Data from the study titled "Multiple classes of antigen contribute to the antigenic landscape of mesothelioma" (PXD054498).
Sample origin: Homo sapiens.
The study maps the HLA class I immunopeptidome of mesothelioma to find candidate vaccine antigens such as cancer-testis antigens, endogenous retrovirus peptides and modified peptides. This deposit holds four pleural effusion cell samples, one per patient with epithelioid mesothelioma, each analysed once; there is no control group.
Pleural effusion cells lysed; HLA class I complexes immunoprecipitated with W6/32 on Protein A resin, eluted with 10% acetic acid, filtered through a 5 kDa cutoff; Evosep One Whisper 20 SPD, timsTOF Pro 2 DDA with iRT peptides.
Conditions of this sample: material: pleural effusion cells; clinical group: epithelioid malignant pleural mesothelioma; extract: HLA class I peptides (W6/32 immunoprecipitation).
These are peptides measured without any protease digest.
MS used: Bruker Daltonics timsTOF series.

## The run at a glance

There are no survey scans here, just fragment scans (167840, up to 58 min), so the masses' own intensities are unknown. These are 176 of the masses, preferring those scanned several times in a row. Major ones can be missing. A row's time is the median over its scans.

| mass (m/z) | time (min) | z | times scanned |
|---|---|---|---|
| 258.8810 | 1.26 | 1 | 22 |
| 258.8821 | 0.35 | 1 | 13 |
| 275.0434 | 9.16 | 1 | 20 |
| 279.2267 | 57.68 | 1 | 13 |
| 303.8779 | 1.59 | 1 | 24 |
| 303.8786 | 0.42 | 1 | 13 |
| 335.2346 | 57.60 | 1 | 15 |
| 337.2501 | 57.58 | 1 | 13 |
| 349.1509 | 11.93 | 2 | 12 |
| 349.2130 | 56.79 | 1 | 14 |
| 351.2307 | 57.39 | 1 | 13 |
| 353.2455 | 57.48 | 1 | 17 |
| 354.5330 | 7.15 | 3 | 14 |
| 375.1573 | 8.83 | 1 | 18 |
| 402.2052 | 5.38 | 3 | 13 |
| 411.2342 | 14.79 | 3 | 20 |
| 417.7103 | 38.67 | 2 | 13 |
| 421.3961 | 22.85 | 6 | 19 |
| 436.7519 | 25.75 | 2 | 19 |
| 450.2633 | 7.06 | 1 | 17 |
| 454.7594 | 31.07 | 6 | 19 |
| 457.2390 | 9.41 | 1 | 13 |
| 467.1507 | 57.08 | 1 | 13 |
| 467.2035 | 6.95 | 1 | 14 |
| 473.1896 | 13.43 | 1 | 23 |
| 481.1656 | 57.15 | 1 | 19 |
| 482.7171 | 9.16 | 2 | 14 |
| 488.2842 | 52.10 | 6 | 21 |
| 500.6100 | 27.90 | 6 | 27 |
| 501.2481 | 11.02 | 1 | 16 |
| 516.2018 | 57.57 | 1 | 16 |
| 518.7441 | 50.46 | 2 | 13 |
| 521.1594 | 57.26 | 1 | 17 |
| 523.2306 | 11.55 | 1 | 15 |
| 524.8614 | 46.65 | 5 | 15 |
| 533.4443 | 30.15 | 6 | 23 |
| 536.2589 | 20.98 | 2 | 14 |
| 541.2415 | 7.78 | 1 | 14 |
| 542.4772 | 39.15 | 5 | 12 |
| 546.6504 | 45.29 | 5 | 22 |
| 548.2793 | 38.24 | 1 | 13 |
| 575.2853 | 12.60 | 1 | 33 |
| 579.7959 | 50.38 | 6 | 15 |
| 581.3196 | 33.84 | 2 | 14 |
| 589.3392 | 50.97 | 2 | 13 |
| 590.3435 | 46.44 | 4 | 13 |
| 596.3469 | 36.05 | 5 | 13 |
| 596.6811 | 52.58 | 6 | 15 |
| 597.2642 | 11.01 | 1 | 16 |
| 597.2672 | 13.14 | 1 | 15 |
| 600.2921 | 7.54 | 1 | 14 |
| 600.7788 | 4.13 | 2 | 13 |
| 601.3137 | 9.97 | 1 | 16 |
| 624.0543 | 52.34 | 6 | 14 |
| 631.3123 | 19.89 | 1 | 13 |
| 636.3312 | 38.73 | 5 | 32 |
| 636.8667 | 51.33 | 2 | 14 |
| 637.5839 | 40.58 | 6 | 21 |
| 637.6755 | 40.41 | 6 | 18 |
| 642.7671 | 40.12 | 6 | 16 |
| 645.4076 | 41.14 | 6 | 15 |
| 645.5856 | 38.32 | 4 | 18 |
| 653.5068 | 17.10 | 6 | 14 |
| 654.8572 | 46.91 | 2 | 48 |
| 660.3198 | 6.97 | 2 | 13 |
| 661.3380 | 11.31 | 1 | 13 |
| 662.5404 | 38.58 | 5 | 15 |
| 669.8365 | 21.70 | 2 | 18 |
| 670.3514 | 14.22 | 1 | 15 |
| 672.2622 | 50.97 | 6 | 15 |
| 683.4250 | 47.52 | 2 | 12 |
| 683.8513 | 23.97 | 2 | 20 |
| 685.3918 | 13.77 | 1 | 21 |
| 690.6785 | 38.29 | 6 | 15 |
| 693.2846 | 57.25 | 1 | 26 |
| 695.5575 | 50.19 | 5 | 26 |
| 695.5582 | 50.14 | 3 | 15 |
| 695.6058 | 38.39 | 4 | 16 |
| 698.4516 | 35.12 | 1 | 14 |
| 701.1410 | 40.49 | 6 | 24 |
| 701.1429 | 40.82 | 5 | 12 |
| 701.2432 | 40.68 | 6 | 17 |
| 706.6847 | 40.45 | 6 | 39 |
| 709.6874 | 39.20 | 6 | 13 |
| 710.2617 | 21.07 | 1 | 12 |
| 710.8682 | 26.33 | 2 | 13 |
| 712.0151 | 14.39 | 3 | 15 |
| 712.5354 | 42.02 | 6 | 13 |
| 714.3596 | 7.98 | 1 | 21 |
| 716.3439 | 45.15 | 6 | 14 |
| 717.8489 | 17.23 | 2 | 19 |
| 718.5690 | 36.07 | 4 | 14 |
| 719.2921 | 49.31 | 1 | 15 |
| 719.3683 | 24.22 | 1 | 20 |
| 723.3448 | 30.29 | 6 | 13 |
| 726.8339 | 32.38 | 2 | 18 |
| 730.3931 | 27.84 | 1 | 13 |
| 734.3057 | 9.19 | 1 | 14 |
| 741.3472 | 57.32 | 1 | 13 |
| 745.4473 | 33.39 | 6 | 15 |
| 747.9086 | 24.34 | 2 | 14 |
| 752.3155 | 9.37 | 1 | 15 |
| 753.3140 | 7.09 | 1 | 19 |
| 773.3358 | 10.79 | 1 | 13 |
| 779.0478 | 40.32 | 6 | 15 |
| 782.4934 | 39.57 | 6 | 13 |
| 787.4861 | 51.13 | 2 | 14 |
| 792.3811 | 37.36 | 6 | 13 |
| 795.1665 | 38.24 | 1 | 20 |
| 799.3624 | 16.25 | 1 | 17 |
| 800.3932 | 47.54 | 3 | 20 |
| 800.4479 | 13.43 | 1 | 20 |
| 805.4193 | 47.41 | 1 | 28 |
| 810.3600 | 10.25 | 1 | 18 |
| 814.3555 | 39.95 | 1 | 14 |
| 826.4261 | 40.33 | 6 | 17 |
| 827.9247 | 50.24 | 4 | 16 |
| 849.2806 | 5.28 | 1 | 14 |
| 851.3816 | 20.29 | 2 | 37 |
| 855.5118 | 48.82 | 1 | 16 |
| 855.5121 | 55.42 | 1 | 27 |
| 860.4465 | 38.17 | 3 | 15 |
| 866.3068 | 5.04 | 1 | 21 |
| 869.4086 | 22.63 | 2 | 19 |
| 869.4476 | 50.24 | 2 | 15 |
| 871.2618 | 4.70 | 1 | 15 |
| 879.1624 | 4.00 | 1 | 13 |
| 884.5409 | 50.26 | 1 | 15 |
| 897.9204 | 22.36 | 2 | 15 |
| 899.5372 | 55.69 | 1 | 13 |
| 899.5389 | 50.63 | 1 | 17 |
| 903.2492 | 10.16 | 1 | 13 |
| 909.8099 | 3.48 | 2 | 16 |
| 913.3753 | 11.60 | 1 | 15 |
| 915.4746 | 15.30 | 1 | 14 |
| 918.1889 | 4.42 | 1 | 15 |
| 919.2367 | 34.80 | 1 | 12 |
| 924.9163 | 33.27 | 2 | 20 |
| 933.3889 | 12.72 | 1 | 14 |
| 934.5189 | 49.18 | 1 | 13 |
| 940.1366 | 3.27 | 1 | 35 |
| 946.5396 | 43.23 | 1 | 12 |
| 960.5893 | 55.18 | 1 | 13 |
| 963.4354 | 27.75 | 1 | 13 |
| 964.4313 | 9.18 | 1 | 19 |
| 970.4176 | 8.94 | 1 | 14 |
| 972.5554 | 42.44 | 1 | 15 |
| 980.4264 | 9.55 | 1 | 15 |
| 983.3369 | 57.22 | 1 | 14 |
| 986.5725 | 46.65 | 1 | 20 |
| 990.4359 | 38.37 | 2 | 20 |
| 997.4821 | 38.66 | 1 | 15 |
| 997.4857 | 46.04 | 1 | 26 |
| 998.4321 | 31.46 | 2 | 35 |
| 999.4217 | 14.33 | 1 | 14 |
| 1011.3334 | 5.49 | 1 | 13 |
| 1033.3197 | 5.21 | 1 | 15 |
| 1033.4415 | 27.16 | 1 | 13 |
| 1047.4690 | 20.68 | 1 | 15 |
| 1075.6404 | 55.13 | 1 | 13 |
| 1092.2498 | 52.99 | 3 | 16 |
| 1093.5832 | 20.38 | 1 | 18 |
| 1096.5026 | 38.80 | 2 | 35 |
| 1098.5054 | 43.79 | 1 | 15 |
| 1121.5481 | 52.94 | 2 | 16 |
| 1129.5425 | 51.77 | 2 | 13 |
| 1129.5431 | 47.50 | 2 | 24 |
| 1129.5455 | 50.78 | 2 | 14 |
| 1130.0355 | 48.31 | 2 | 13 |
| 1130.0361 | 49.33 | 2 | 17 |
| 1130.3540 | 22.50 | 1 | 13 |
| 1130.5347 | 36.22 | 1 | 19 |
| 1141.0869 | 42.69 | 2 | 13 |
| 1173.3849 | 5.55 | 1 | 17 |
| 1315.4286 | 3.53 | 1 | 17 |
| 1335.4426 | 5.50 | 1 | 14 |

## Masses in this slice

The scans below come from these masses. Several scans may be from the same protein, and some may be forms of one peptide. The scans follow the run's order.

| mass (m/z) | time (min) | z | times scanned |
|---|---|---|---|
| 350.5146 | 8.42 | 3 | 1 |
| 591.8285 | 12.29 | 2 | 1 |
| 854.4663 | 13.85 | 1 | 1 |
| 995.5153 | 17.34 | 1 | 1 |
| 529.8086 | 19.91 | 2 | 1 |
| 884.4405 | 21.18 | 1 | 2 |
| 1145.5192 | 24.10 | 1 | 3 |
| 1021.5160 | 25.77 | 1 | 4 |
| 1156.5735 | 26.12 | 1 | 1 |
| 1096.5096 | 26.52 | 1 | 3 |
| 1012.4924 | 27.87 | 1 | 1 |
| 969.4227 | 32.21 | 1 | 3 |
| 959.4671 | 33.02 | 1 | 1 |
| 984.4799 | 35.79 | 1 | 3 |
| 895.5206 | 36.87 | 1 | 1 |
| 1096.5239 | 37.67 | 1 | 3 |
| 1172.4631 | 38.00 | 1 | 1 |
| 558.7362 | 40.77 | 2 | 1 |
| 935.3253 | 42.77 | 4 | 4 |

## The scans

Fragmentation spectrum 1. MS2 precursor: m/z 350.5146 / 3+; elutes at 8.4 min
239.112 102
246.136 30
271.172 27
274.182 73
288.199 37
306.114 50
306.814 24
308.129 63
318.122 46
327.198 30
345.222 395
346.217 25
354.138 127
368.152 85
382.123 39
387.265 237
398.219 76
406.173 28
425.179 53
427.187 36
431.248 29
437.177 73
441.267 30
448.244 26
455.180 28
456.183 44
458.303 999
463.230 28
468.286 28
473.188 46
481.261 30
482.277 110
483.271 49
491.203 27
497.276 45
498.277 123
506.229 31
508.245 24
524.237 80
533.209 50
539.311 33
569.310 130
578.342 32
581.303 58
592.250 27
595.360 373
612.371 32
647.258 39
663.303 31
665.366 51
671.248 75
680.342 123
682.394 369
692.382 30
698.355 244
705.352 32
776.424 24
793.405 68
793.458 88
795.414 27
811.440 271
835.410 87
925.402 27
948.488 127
Marked peaks:
239.112 → b2+
271.172 → y2-NH3+
288.199 → y2+
354.138 → internal HES
368.152 → b3+
387.265 → y3+
425.179 → internal ESHA
427.187 → a4+
437.177 → b4-H2O+
441.267 → y4-NH3+
455.180 → b4+
458.303 → y4+
578.342 → y5-NH3+
592.250 → b5+
595.360 → y5+
665.366 → y6-NH3+
682.394 → y6+
793.405 → y7-H2O+
811.440 → y7+
948.488 → y8+
Peptide call: THESHAVRL - 90%

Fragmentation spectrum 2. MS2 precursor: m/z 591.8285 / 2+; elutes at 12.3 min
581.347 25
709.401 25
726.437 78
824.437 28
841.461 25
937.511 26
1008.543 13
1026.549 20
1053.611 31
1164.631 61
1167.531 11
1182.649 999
Marked peaks:
581.347 → y5-NH3+
709.401 → y6-NH3+
726.437 → y6+
824.437 → y7-NH3+
841.461 → y7+
937.511 → y8-NH3+
1008.543 → b9+
1053.611 → y9+
1182.649 → precursor+
Peptide call: EVIDQGPIRR - 90%

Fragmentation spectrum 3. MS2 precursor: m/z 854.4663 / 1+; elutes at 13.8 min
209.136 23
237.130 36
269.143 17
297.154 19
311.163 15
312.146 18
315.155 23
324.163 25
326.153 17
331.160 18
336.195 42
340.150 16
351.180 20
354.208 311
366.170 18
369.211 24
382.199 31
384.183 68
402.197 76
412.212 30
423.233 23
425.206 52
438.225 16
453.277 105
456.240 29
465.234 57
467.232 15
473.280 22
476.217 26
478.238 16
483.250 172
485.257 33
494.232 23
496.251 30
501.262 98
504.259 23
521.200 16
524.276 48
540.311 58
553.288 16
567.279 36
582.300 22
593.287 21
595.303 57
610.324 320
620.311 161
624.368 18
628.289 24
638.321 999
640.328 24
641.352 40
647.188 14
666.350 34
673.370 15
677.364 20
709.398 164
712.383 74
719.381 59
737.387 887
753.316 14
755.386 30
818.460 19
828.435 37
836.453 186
Marked peaks:
209.136 → internal VH-CO
237.130 → internal VH
297.154 → b4-H2O+
315.155 → b4+
324.163 → internal SVH
331.160 → internal AATS
336.195 → y3-H2O+
354.208 → y3+
384.183 → b5-H2O+
402.197 → b5+
423.233 → internal SVHV
425.206 → internal TSVH
453.277 → y4+
483.250 → b6-H2O+
501.262 → b6+
540.311 → y5+
610.324 → a7+
620.311 → b7-H2O+
638.321 → b7+
641.352 → y6+
709.398 → a8+
712.383 → y7+
719.381 → b8-H2O+
737.387 → b8+
836.453 → precursor-H2O+
Peptide call: AAATSVHVV - 99%

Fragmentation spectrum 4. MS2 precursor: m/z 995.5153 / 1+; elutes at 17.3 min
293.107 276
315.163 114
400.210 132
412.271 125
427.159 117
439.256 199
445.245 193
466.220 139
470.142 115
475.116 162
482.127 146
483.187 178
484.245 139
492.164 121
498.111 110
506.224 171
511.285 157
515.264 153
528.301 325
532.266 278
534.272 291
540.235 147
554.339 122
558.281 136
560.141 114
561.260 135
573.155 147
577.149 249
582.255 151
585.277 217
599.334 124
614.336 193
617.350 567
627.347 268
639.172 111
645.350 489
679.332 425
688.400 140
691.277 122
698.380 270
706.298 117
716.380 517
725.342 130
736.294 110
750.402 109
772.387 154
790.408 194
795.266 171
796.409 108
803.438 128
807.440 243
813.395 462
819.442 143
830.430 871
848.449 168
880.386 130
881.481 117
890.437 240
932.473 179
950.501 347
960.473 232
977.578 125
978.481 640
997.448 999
Marked peaks:
400.210 → internal QSIA
445.245 → b4+
532.266 → b5+
617.350 → a6+
627.347 → b6-H2O+
645.350 → b6+
679.332 → y6+
688.400 → a7+
698.380 → b7-H2O+
716.380 → b7+
790.408 → y7-NH3+
807.440 → y7+
813.395 → b8-NH3+
830.430 → b8+
978.481 → precursor-NH3+
Peptide call: STKQSIANF - 99%

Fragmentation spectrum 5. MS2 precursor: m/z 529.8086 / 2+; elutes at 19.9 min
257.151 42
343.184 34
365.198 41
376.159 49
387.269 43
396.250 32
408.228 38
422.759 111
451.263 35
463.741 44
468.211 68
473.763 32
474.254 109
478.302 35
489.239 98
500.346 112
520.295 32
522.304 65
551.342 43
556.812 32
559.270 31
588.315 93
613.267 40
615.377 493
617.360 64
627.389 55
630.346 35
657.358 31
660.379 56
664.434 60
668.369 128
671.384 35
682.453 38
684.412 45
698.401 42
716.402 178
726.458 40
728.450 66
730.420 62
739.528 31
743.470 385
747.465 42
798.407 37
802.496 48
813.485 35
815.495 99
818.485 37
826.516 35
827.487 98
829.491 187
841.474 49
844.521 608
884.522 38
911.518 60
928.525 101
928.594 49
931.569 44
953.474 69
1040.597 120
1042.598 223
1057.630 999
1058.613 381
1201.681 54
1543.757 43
Marked peaks:
387.269 → y3+
422.759 → y7++
500.346 → y4+
559.270 → b5+
615.377 → y5+
726.458 → y6-NH3+
743.470 → y6+
826.516 → y7-H2O+
827.487 → y7-NH3+
844.521 → y7+
1058.613 → precursor+
Peptide call: DVTKDIVLR - 99%

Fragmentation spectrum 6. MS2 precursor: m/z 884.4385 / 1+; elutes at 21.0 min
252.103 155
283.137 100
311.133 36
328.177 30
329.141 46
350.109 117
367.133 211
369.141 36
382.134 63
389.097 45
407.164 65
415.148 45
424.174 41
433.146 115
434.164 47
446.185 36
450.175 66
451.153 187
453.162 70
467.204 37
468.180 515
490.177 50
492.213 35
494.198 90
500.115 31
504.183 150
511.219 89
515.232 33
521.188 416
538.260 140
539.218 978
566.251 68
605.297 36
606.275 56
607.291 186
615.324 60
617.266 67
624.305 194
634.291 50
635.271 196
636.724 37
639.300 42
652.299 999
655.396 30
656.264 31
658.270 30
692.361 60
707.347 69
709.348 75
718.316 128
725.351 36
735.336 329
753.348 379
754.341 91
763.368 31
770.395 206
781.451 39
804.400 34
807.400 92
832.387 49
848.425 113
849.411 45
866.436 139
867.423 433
Marked peaks:
252.103 → b2+
367.133 → b3+
450.175 → b4-H2O+
451.153 → b4-NH3+
468.180 → b4+
511.219 → a5+
539.218 → b5+
615.324 → y6-H2O+
624.305 → a6+
634.291 → b6-H2O+
635.271 → b6-NH3+
652.299 → b6+
725.351 → a7+
735.336 → b7-H2O+
753.348 → b7+
754.341 → b7+ M+1
770.395 → y7+
866.436 → precursor-H2O+
867.423 → precursor-NH3+
Peptide call: NHDTALTL - 99%

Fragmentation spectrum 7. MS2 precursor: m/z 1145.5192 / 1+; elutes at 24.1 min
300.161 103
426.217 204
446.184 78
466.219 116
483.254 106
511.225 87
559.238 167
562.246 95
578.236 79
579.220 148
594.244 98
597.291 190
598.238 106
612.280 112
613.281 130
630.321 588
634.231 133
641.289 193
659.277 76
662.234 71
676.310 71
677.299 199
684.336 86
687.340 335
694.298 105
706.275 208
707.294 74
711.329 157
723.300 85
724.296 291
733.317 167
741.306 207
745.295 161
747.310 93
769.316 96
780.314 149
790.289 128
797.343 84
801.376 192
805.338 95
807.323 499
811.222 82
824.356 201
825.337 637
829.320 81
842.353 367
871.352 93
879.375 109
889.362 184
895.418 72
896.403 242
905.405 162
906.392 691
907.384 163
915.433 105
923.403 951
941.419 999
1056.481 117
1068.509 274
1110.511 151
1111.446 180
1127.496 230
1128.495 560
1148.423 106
Marked peaks:
613.281 → y5-NH3+
630.321 → y5+
687.340 → y6+
723.300 → b7-H2O+
724.296 → b7-NH3+
741.306 → b7+
801.376 → y7+
824.356 → b8-H2O+
825.337 → b8-NH3+
842.353 → b8+
915.433 → y8+
923.403 → b9-H2O+
941.419 → b9+
1127.496 → precursor-H2O+
1128.495 → precursor-NH3+
Peptide call: TENNGPQTVW - 99%

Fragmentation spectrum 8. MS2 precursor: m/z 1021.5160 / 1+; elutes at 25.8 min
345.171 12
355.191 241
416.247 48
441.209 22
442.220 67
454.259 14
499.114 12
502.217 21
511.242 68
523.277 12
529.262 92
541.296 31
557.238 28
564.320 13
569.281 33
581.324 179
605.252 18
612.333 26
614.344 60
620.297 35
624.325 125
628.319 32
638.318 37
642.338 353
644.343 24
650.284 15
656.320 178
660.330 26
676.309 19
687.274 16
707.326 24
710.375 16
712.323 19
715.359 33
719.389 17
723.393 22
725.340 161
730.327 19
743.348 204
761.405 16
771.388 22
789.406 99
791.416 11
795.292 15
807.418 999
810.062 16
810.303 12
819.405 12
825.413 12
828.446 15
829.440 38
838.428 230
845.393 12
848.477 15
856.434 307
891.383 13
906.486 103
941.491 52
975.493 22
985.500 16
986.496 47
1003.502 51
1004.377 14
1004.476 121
Marked peaks:
345.171 → internal EKS
355.191 → internal PEK
416.247 → internal KSSL
442.220 → internal PEKS
454.259 → internal VPEK
529.262 → internal PEKSS
581.324 → y5+
628.319 → a6+
642.338 → internal PEKSSL
656.320 → b6+
715.359 → a7+
725.340 → b7-H2O+
743.348 → b7+
789.406 → y7-H2O+
807.418 → y7+
828.446 → a8+
838.428 → b8-H2O+
856.434 → b8+
906.486 → y8+
1003.502 → precursor-H2O+
1004.476 → precursor-NH3+
Peptide call: DVPEKSSLF - 99%

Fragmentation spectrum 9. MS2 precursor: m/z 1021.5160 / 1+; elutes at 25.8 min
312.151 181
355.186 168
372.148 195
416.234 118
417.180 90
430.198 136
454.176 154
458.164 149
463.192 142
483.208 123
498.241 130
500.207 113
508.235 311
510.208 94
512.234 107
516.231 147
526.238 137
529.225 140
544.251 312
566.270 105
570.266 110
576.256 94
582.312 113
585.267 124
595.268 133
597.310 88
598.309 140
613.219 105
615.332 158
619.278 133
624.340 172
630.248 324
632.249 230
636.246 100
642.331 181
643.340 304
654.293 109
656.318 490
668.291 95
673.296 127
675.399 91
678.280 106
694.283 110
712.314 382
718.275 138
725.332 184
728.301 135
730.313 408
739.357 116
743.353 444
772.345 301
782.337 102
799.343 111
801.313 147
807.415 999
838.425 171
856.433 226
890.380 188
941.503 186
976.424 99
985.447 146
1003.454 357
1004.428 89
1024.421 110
Same precursor as scan 8 and at about the same time. Shared peaks include scan 8's b6+, b7+, b8+ and y7+.
Marked peaks:
312.151 → b3+
642.331 → internal PEKSSL
656.318 → b6+
725.332 → b7-H2O+
743.353 → b7+
807.415 → y7+
838.425 → b8-H2O+
856.433 → b8+
Peptide call: DVPEKSSLF - 99%

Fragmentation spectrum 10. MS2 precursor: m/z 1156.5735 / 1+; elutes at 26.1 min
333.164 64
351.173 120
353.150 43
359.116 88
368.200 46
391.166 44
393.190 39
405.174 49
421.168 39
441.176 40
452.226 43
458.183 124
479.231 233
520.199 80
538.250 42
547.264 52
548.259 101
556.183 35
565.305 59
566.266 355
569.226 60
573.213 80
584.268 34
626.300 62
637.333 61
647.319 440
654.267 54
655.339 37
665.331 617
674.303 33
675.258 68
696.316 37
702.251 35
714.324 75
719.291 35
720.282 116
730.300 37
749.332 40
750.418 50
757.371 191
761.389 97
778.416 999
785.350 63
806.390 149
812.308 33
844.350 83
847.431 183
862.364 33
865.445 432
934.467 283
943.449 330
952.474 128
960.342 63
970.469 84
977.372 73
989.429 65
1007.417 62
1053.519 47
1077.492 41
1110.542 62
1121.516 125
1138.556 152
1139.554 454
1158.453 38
Marked peaks:
351.173 → b3+
353.150 → internal HQS
452.226 → internal VHQS
479.231 → b4+
548.259 → b5-H2O+
566.266 → b5+
637.333 → a6+
647.319 → b6-H2O+
665.331 → b6+
750.418 → a7+
761.389 → b7-NH3+
778.416 → b7+
806.390 → y7+
847.431 → b8-H2O+
865.445 → b8+
934.467 → b9-H2O+
943.449 → y8+
952.474 → b9+
1138.556 → precursor-H2O+
Peptide call: NVHQSVISSW - 99%

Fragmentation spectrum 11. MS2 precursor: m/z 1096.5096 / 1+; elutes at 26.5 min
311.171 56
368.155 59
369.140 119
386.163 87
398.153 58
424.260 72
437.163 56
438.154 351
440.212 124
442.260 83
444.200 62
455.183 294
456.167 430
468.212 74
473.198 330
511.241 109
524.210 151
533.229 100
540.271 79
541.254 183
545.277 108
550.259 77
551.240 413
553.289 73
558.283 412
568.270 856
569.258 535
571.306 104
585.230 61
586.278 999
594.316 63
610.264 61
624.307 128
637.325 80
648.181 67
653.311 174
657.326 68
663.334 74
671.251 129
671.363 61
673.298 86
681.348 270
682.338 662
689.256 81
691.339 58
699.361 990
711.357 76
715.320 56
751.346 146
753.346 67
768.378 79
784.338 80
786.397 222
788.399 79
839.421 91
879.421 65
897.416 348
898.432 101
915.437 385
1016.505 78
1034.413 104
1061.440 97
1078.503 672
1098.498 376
Marked peaks:
386.163 → b3+
398.153 → y3+
442.260 → internal QSII
455.183 → b4-H2O+
456.167 → b4-NH3+
473.198 → b4+
511.241 → y4+
558.283 → a5+
568.270 → b5-H2O+
569.258 → b5-NH3+
586.278 → b5+
624.307 → y5+
671.363 → a6+
681.348 → b6-H2O+
682.338 → b6-NH3+
699.361 → b6+
711.357 → y6+
768.378 → b7-H2O+
786.397 → b7+
839.421 → y7+
897.416 → b8-H2O+
898.432 → b8-H2O+ M+1
915.437 → b8+
1078.503 → precursor-H2O+
Peptide call: QEQSIISEY - 99%

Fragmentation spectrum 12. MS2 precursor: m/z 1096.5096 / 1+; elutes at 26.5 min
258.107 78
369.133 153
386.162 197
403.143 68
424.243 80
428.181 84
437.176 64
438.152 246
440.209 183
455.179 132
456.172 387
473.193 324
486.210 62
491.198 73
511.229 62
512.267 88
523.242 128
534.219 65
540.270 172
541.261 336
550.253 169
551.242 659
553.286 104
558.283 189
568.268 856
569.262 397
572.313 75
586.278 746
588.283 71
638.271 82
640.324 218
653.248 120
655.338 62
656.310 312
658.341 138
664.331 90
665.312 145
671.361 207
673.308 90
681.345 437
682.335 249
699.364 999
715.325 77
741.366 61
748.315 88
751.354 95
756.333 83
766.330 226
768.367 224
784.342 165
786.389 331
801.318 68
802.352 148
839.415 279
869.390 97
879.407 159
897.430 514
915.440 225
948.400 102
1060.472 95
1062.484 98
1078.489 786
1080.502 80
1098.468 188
The same precursor as scan 11 and at about the same time. The peaks in common include scan 11's b3+, b4+, b5+, b6+, b7+, b8+, y4+ and y7+.
Marked peaks:
258.107 → b2+
386.162 → b3+
455.179 → b4-H2O+
456.172 → b4-NH3+
473.193 → b4+
511.229 → y4+
558.283 → a5+
568.268 → b5-H2O+
569.262 → b5-NH3+
586.278 → b5+
671.361 → a6+
681.345 → b6-H2O+
682.335 → b6-NH3+
699.364 → b6+
768.367 → b7-H2O+
786.389 → b7+
839.415 → y7+
897.430 → b8-H2O+
915.440 → b8+
1078.489 → precursor-H2O+
Peptide call: QEQSIISEY - 99%

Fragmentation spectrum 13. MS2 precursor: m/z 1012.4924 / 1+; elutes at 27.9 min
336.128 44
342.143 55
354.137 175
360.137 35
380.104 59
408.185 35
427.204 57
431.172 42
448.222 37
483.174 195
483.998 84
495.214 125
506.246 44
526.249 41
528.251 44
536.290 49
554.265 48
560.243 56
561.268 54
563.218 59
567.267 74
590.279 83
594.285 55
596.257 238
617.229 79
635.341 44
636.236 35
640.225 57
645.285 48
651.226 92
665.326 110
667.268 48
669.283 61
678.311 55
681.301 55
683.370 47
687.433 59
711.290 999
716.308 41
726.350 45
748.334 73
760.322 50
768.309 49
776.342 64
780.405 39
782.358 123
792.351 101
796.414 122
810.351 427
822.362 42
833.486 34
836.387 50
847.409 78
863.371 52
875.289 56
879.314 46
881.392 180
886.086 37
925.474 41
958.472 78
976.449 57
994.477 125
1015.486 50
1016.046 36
Marked peaks:
354.137 → b3+
483.174 → b4+
495.214 → internal HELD
596.257 → b5+
711.290 → b6+
782.358 → a7+
792.351 → b7-H2O+
796.414 → y7+
810.351 → b7+
863.371 → b8-H2O+
881.392 → b8+
925.474 → y8+
994.477 → precursor-H2O+
Peptide call: SEHELDVAL - 99%

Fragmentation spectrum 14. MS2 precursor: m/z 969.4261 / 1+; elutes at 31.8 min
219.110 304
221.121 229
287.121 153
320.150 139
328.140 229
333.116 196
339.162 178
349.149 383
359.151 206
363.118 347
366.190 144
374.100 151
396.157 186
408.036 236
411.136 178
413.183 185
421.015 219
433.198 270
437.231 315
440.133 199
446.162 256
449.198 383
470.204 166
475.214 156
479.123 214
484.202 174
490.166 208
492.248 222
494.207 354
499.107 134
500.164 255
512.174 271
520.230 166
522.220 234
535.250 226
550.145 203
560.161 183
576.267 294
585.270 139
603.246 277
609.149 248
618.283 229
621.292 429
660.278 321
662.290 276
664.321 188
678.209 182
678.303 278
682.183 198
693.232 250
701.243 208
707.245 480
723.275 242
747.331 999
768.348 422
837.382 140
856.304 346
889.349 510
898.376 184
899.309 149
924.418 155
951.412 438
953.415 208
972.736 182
Marked peaks:
349.149 → y3+
449.198 → b4+
492.248 → a5+
520.230 → b5+
621.292 → b6+
660.278 → b7-H2O+
678.303 → b7+
747.331 → b8-H2O+
898.376 → y8+
951.412 → precursor-H2O+
Peptide call: AETFATGSW - 99%

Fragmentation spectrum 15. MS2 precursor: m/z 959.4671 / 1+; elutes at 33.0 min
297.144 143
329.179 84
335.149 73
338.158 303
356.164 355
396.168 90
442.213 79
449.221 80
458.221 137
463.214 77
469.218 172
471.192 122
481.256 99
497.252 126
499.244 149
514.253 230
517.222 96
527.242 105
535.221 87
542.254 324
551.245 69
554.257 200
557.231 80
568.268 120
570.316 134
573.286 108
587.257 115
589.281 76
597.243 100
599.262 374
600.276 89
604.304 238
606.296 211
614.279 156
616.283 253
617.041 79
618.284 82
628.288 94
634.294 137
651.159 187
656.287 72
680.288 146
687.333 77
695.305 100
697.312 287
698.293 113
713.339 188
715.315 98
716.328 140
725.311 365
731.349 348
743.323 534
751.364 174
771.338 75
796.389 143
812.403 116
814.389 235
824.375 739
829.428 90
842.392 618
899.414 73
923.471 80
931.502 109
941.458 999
Marked peaks:
356.164 → b3+
514.253 → a4+
542.254 → b4+
599.262 → b5+
604.304 → y6+
628.288 → a6+
656.287 → b6+
715.315 → a7+
725.311 → b7-H2O+
743.323 → b7+
751.364 → y7+
814.389 → a8+
824.375 → b8-H2O+
842.392 → b8+
941.458 → precursor-H2O+
Peptide call: HAFWGGSVV - 99%

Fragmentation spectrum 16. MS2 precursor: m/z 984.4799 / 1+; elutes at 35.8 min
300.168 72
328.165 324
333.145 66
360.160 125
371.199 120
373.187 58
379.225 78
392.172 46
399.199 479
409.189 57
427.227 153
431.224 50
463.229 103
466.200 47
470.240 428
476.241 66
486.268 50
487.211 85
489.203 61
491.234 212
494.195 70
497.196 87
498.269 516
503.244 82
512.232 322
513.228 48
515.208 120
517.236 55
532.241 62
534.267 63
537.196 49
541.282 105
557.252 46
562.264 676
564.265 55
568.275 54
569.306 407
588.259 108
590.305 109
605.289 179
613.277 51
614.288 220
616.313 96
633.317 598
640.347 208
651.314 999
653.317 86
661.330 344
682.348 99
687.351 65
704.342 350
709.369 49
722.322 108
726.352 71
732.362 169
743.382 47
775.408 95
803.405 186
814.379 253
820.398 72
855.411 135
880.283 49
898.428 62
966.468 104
Marked peaks:
328.165 → internal PMV
373.187 → internal MVAA
399.199 → internal PMVA
431.224 → b4+
470.240 → internal PMVAA
491.234 → internal YPMV
534.267 → a5+
562.264 → b5+
651.314 → y6+
661.330 → b6+
732.362 → b7+
775.408 → a8+
803.405 → b8+
814.379 → y7+
966.468 → precursor-H2O+
Peptide call: VAYPMVAAY - 99%

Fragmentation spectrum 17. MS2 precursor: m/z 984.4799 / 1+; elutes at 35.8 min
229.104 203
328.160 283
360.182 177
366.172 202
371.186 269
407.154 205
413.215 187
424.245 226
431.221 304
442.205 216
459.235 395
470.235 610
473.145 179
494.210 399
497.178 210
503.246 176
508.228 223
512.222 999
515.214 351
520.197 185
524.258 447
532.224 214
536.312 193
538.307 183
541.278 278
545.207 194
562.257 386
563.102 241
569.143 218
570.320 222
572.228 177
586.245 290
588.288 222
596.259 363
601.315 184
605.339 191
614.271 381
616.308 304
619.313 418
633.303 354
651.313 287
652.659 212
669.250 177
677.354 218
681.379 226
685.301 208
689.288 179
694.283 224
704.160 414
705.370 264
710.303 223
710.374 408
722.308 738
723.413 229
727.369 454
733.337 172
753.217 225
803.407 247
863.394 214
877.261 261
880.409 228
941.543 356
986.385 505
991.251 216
Same precursor as scan 16 and at about the same time. The peaks in common include that scan's b4+, b5+, b8+ and y6+.
Marked peaks:
413.215 → b4-H2O+
431.221 → b4+
562.257 → b5+
651.313 → y6+
803.407 → b8+
Peptide call: VAYPMVAAY - 90%

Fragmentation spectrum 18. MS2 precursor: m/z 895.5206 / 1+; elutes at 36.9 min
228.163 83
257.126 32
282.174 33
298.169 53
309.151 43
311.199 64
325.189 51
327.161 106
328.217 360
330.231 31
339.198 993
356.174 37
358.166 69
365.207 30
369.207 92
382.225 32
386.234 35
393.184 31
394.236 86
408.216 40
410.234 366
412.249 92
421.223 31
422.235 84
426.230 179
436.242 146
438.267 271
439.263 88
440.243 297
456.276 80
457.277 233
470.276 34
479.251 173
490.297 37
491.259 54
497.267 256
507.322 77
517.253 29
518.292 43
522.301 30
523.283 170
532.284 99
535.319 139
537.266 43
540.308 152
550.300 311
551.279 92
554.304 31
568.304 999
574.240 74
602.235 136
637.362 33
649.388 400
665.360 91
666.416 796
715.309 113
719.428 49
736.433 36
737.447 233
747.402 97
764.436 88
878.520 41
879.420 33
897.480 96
Marked peaks:
282.174 → internal APL
309.151 → b4-H2O+
325.189 → internal QPV
327.161 → b4+
328.217 → y3+
339.198 → internal PLQ
410.234 → internal APLQ
412.249 → a5+
422.235 → b5-H2O+
438.267 → y4-H2O+
439.263 → y4-NH3+
440.243 → b5+
456.276 → y4+
535.319 → internal PLQPV
540.308 → a6+
550.300 → b6-H2O+
551.279 → b6-NH3+
568.304 → b6+
637.362 → a7+
649.388 → y6-NH3+
665.360 → b7+
666.416 → y6+
736.433 → a8+
737.447 → y7+
747.402 → b8-NH3+
764.436 → b8+
Peptide call: SAAPLQPVL - 99%

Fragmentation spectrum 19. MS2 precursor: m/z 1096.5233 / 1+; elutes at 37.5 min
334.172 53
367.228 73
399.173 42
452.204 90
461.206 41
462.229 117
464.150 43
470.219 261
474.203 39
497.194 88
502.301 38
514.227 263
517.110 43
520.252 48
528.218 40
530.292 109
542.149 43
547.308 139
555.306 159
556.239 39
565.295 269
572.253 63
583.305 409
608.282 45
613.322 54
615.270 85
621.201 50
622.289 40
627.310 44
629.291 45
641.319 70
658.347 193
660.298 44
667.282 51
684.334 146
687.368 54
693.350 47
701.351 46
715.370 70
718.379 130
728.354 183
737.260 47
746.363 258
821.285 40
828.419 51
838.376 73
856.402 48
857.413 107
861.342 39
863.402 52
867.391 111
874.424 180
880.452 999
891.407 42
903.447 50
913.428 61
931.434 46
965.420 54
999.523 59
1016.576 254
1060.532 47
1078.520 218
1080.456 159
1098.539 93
Marked peaks:
334.172 → internal GIY
367.228 → internal PVGI
462.229 → internal GIYQ
470.219 → b5+
514.227 → y4+
530.292 → internal PVGIY
555.306 → a6+
565.295 → b6-H2O+
583.305 → b6+
627.310 → y5+
658.347 → internal PVGIYQ
684.334 → y6+
718.379 → a7+
728.354 → b7-H2O+
746.363 → b7+
874.424 → b8+
880.452 → y8+
913.428 → b9-H2O+
1078.520 → precursor-H2O+
Peptide call: SEPVGIYQGF - 99%
Apparently also in the isolation window: DIPELEHGW, charge 1, m/z 1095.50; its peaks: y3+ 399.173, y4+ 528.218, y7+ 867.391, b8+ 891.407

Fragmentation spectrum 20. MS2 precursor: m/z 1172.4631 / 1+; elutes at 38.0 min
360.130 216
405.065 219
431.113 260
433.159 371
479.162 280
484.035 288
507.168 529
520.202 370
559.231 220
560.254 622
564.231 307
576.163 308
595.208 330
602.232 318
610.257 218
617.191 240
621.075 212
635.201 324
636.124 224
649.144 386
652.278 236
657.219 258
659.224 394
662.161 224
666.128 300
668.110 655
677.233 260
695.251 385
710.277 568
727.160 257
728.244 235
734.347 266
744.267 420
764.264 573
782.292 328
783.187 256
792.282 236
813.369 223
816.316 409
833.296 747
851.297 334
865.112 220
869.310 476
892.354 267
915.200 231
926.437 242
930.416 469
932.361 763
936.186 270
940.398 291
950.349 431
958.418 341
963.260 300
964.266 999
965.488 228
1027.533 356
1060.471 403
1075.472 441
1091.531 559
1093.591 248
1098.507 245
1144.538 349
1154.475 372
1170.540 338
Marked peaks:
507.168 → b4+
677.233 → b6-H2O+
695.251 → b6+
764.264 → b7-H2O+
782.292 → b7+
813.369 → y7+
851.297 → b8-H2O+
869.310 → b8+
950.349 → b9-H2O+
1154.475 → precursor-H2O+
Peptide call: DEDFSTSSVW - 99%

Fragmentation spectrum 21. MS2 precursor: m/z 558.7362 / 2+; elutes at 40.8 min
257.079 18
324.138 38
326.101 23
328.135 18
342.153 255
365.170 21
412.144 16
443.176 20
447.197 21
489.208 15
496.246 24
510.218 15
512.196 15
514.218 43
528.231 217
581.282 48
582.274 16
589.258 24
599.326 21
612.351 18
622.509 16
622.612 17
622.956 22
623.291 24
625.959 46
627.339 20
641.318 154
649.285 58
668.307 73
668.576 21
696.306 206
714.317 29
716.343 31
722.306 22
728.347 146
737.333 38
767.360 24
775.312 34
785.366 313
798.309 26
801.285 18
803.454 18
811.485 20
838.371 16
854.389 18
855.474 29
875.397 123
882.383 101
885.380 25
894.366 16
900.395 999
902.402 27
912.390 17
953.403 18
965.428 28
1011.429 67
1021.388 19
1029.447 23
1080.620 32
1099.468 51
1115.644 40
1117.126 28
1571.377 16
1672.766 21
Marked peaks:
324.138 → y2-H2O+
342.153 → y2+
510.218 → y3-H2O+
528.231 → y3+
641.318 → y4+
728.347 → y5+
767.360 → y6-H2O+
775.312 → b7+
785.366 → y6+
882.383 → y7-H2O+
894.366 → b8-H2O+
900.395 → y7+
912.390 → b8+
1011.429 → y8-H2O+
1029.447 → y8+
Peptide call: SEDGSLWHW - 99%

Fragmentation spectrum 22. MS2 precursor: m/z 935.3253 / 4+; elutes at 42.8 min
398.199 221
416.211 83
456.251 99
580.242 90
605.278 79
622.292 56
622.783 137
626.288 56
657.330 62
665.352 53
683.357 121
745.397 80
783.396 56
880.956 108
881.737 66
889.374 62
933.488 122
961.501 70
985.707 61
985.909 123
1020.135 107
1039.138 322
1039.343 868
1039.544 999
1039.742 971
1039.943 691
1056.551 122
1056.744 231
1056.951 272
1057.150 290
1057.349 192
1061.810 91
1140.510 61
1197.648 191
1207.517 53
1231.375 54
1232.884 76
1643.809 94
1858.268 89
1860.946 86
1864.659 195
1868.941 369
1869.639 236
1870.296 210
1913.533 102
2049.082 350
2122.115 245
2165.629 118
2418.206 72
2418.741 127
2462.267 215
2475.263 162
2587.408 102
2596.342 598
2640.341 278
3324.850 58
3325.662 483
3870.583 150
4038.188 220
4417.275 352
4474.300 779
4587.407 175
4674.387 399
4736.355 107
Marked peaks: nothing assigned
Peptide call: none found

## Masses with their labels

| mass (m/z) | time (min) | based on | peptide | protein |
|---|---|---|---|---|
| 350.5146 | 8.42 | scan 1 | THESHAVRL | MTCL2 |
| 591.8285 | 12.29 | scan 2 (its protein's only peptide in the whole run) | EVIDQGPIRR | CCDC80 (rests on one peptide) |
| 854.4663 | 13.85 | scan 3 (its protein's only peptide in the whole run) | AAATSVHVV | ARHGAP17 (rests on one peptide) |
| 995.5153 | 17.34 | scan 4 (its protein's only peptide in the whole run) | STKQSIANF | PNPLA8 (rests on one peptide) |
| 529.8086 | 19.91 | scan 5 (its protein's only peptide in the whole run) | DVTKDIVLR | WFS1 (rests on one peptide) |
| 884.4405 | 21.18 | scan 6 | NHDTALTL | ANKRD17 (or a close relative) |
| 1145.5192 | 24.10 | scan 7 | TENNGPQTVW | ANKRD17 |
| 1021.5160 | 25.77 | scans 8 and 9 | DVPEKSSLF | NUP43 |
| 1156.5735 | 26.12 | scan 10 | NVHQSVISSW | NUP43 |
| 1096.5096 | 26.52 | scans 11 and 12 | QEQSIISEY | RPAIN |
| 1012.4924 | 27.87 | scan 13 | SEHELDVAL | MTCL2 |
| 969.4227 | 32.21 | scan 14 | AETFATGSW | NUP43 |
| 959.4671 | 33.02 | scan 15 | HAFWGGSVV | ANKRD17 |
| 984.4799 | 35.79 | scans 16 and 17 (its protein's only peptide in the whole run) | VAYPMVAAY | HSD11B1 (rests on one peptide) |
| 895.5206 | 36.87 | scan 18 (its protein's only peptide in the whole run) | SAAPLQPVL | NUMB (rests on one peptide) |
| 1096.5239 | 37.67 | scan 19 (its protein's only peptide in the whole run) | SEPVGIYQGF | PRKCD (rests on one peptide) |
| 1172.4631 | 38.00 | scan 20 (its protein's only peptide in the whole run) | DEDFSTSSVW | SETDB1 (rests on one peptide) |
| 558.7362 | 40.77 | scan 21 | SEDGSLWHW | NUP43 |
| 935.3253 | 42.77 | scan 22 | unknown | - |

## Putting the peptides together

- Scans 1 and 13: 2 peptides of Microtubule cross-linking factor 2 (MTCL2, O94964). These scans cover residues 549-557 and 636-644 of its 1661 residues.
- Scans 6, 7 and 15: 3 peptides of Ankyrin repeat domain-containing protein 17 (ANKRD17, O75179). These scans cover residues 1082-1089, 2266-2274 and 2577-2586 of its 2603 residues. 1 of the peptides could also come from a close relative.
- Scans 8, 9, 10, 14 and 21: 4 peptides of Nucleoporin Nup43 (NUP43, Q8NFH3). These scans cover residues 29-37, 281-289, 294-302 and 321-330 of its 380 residues.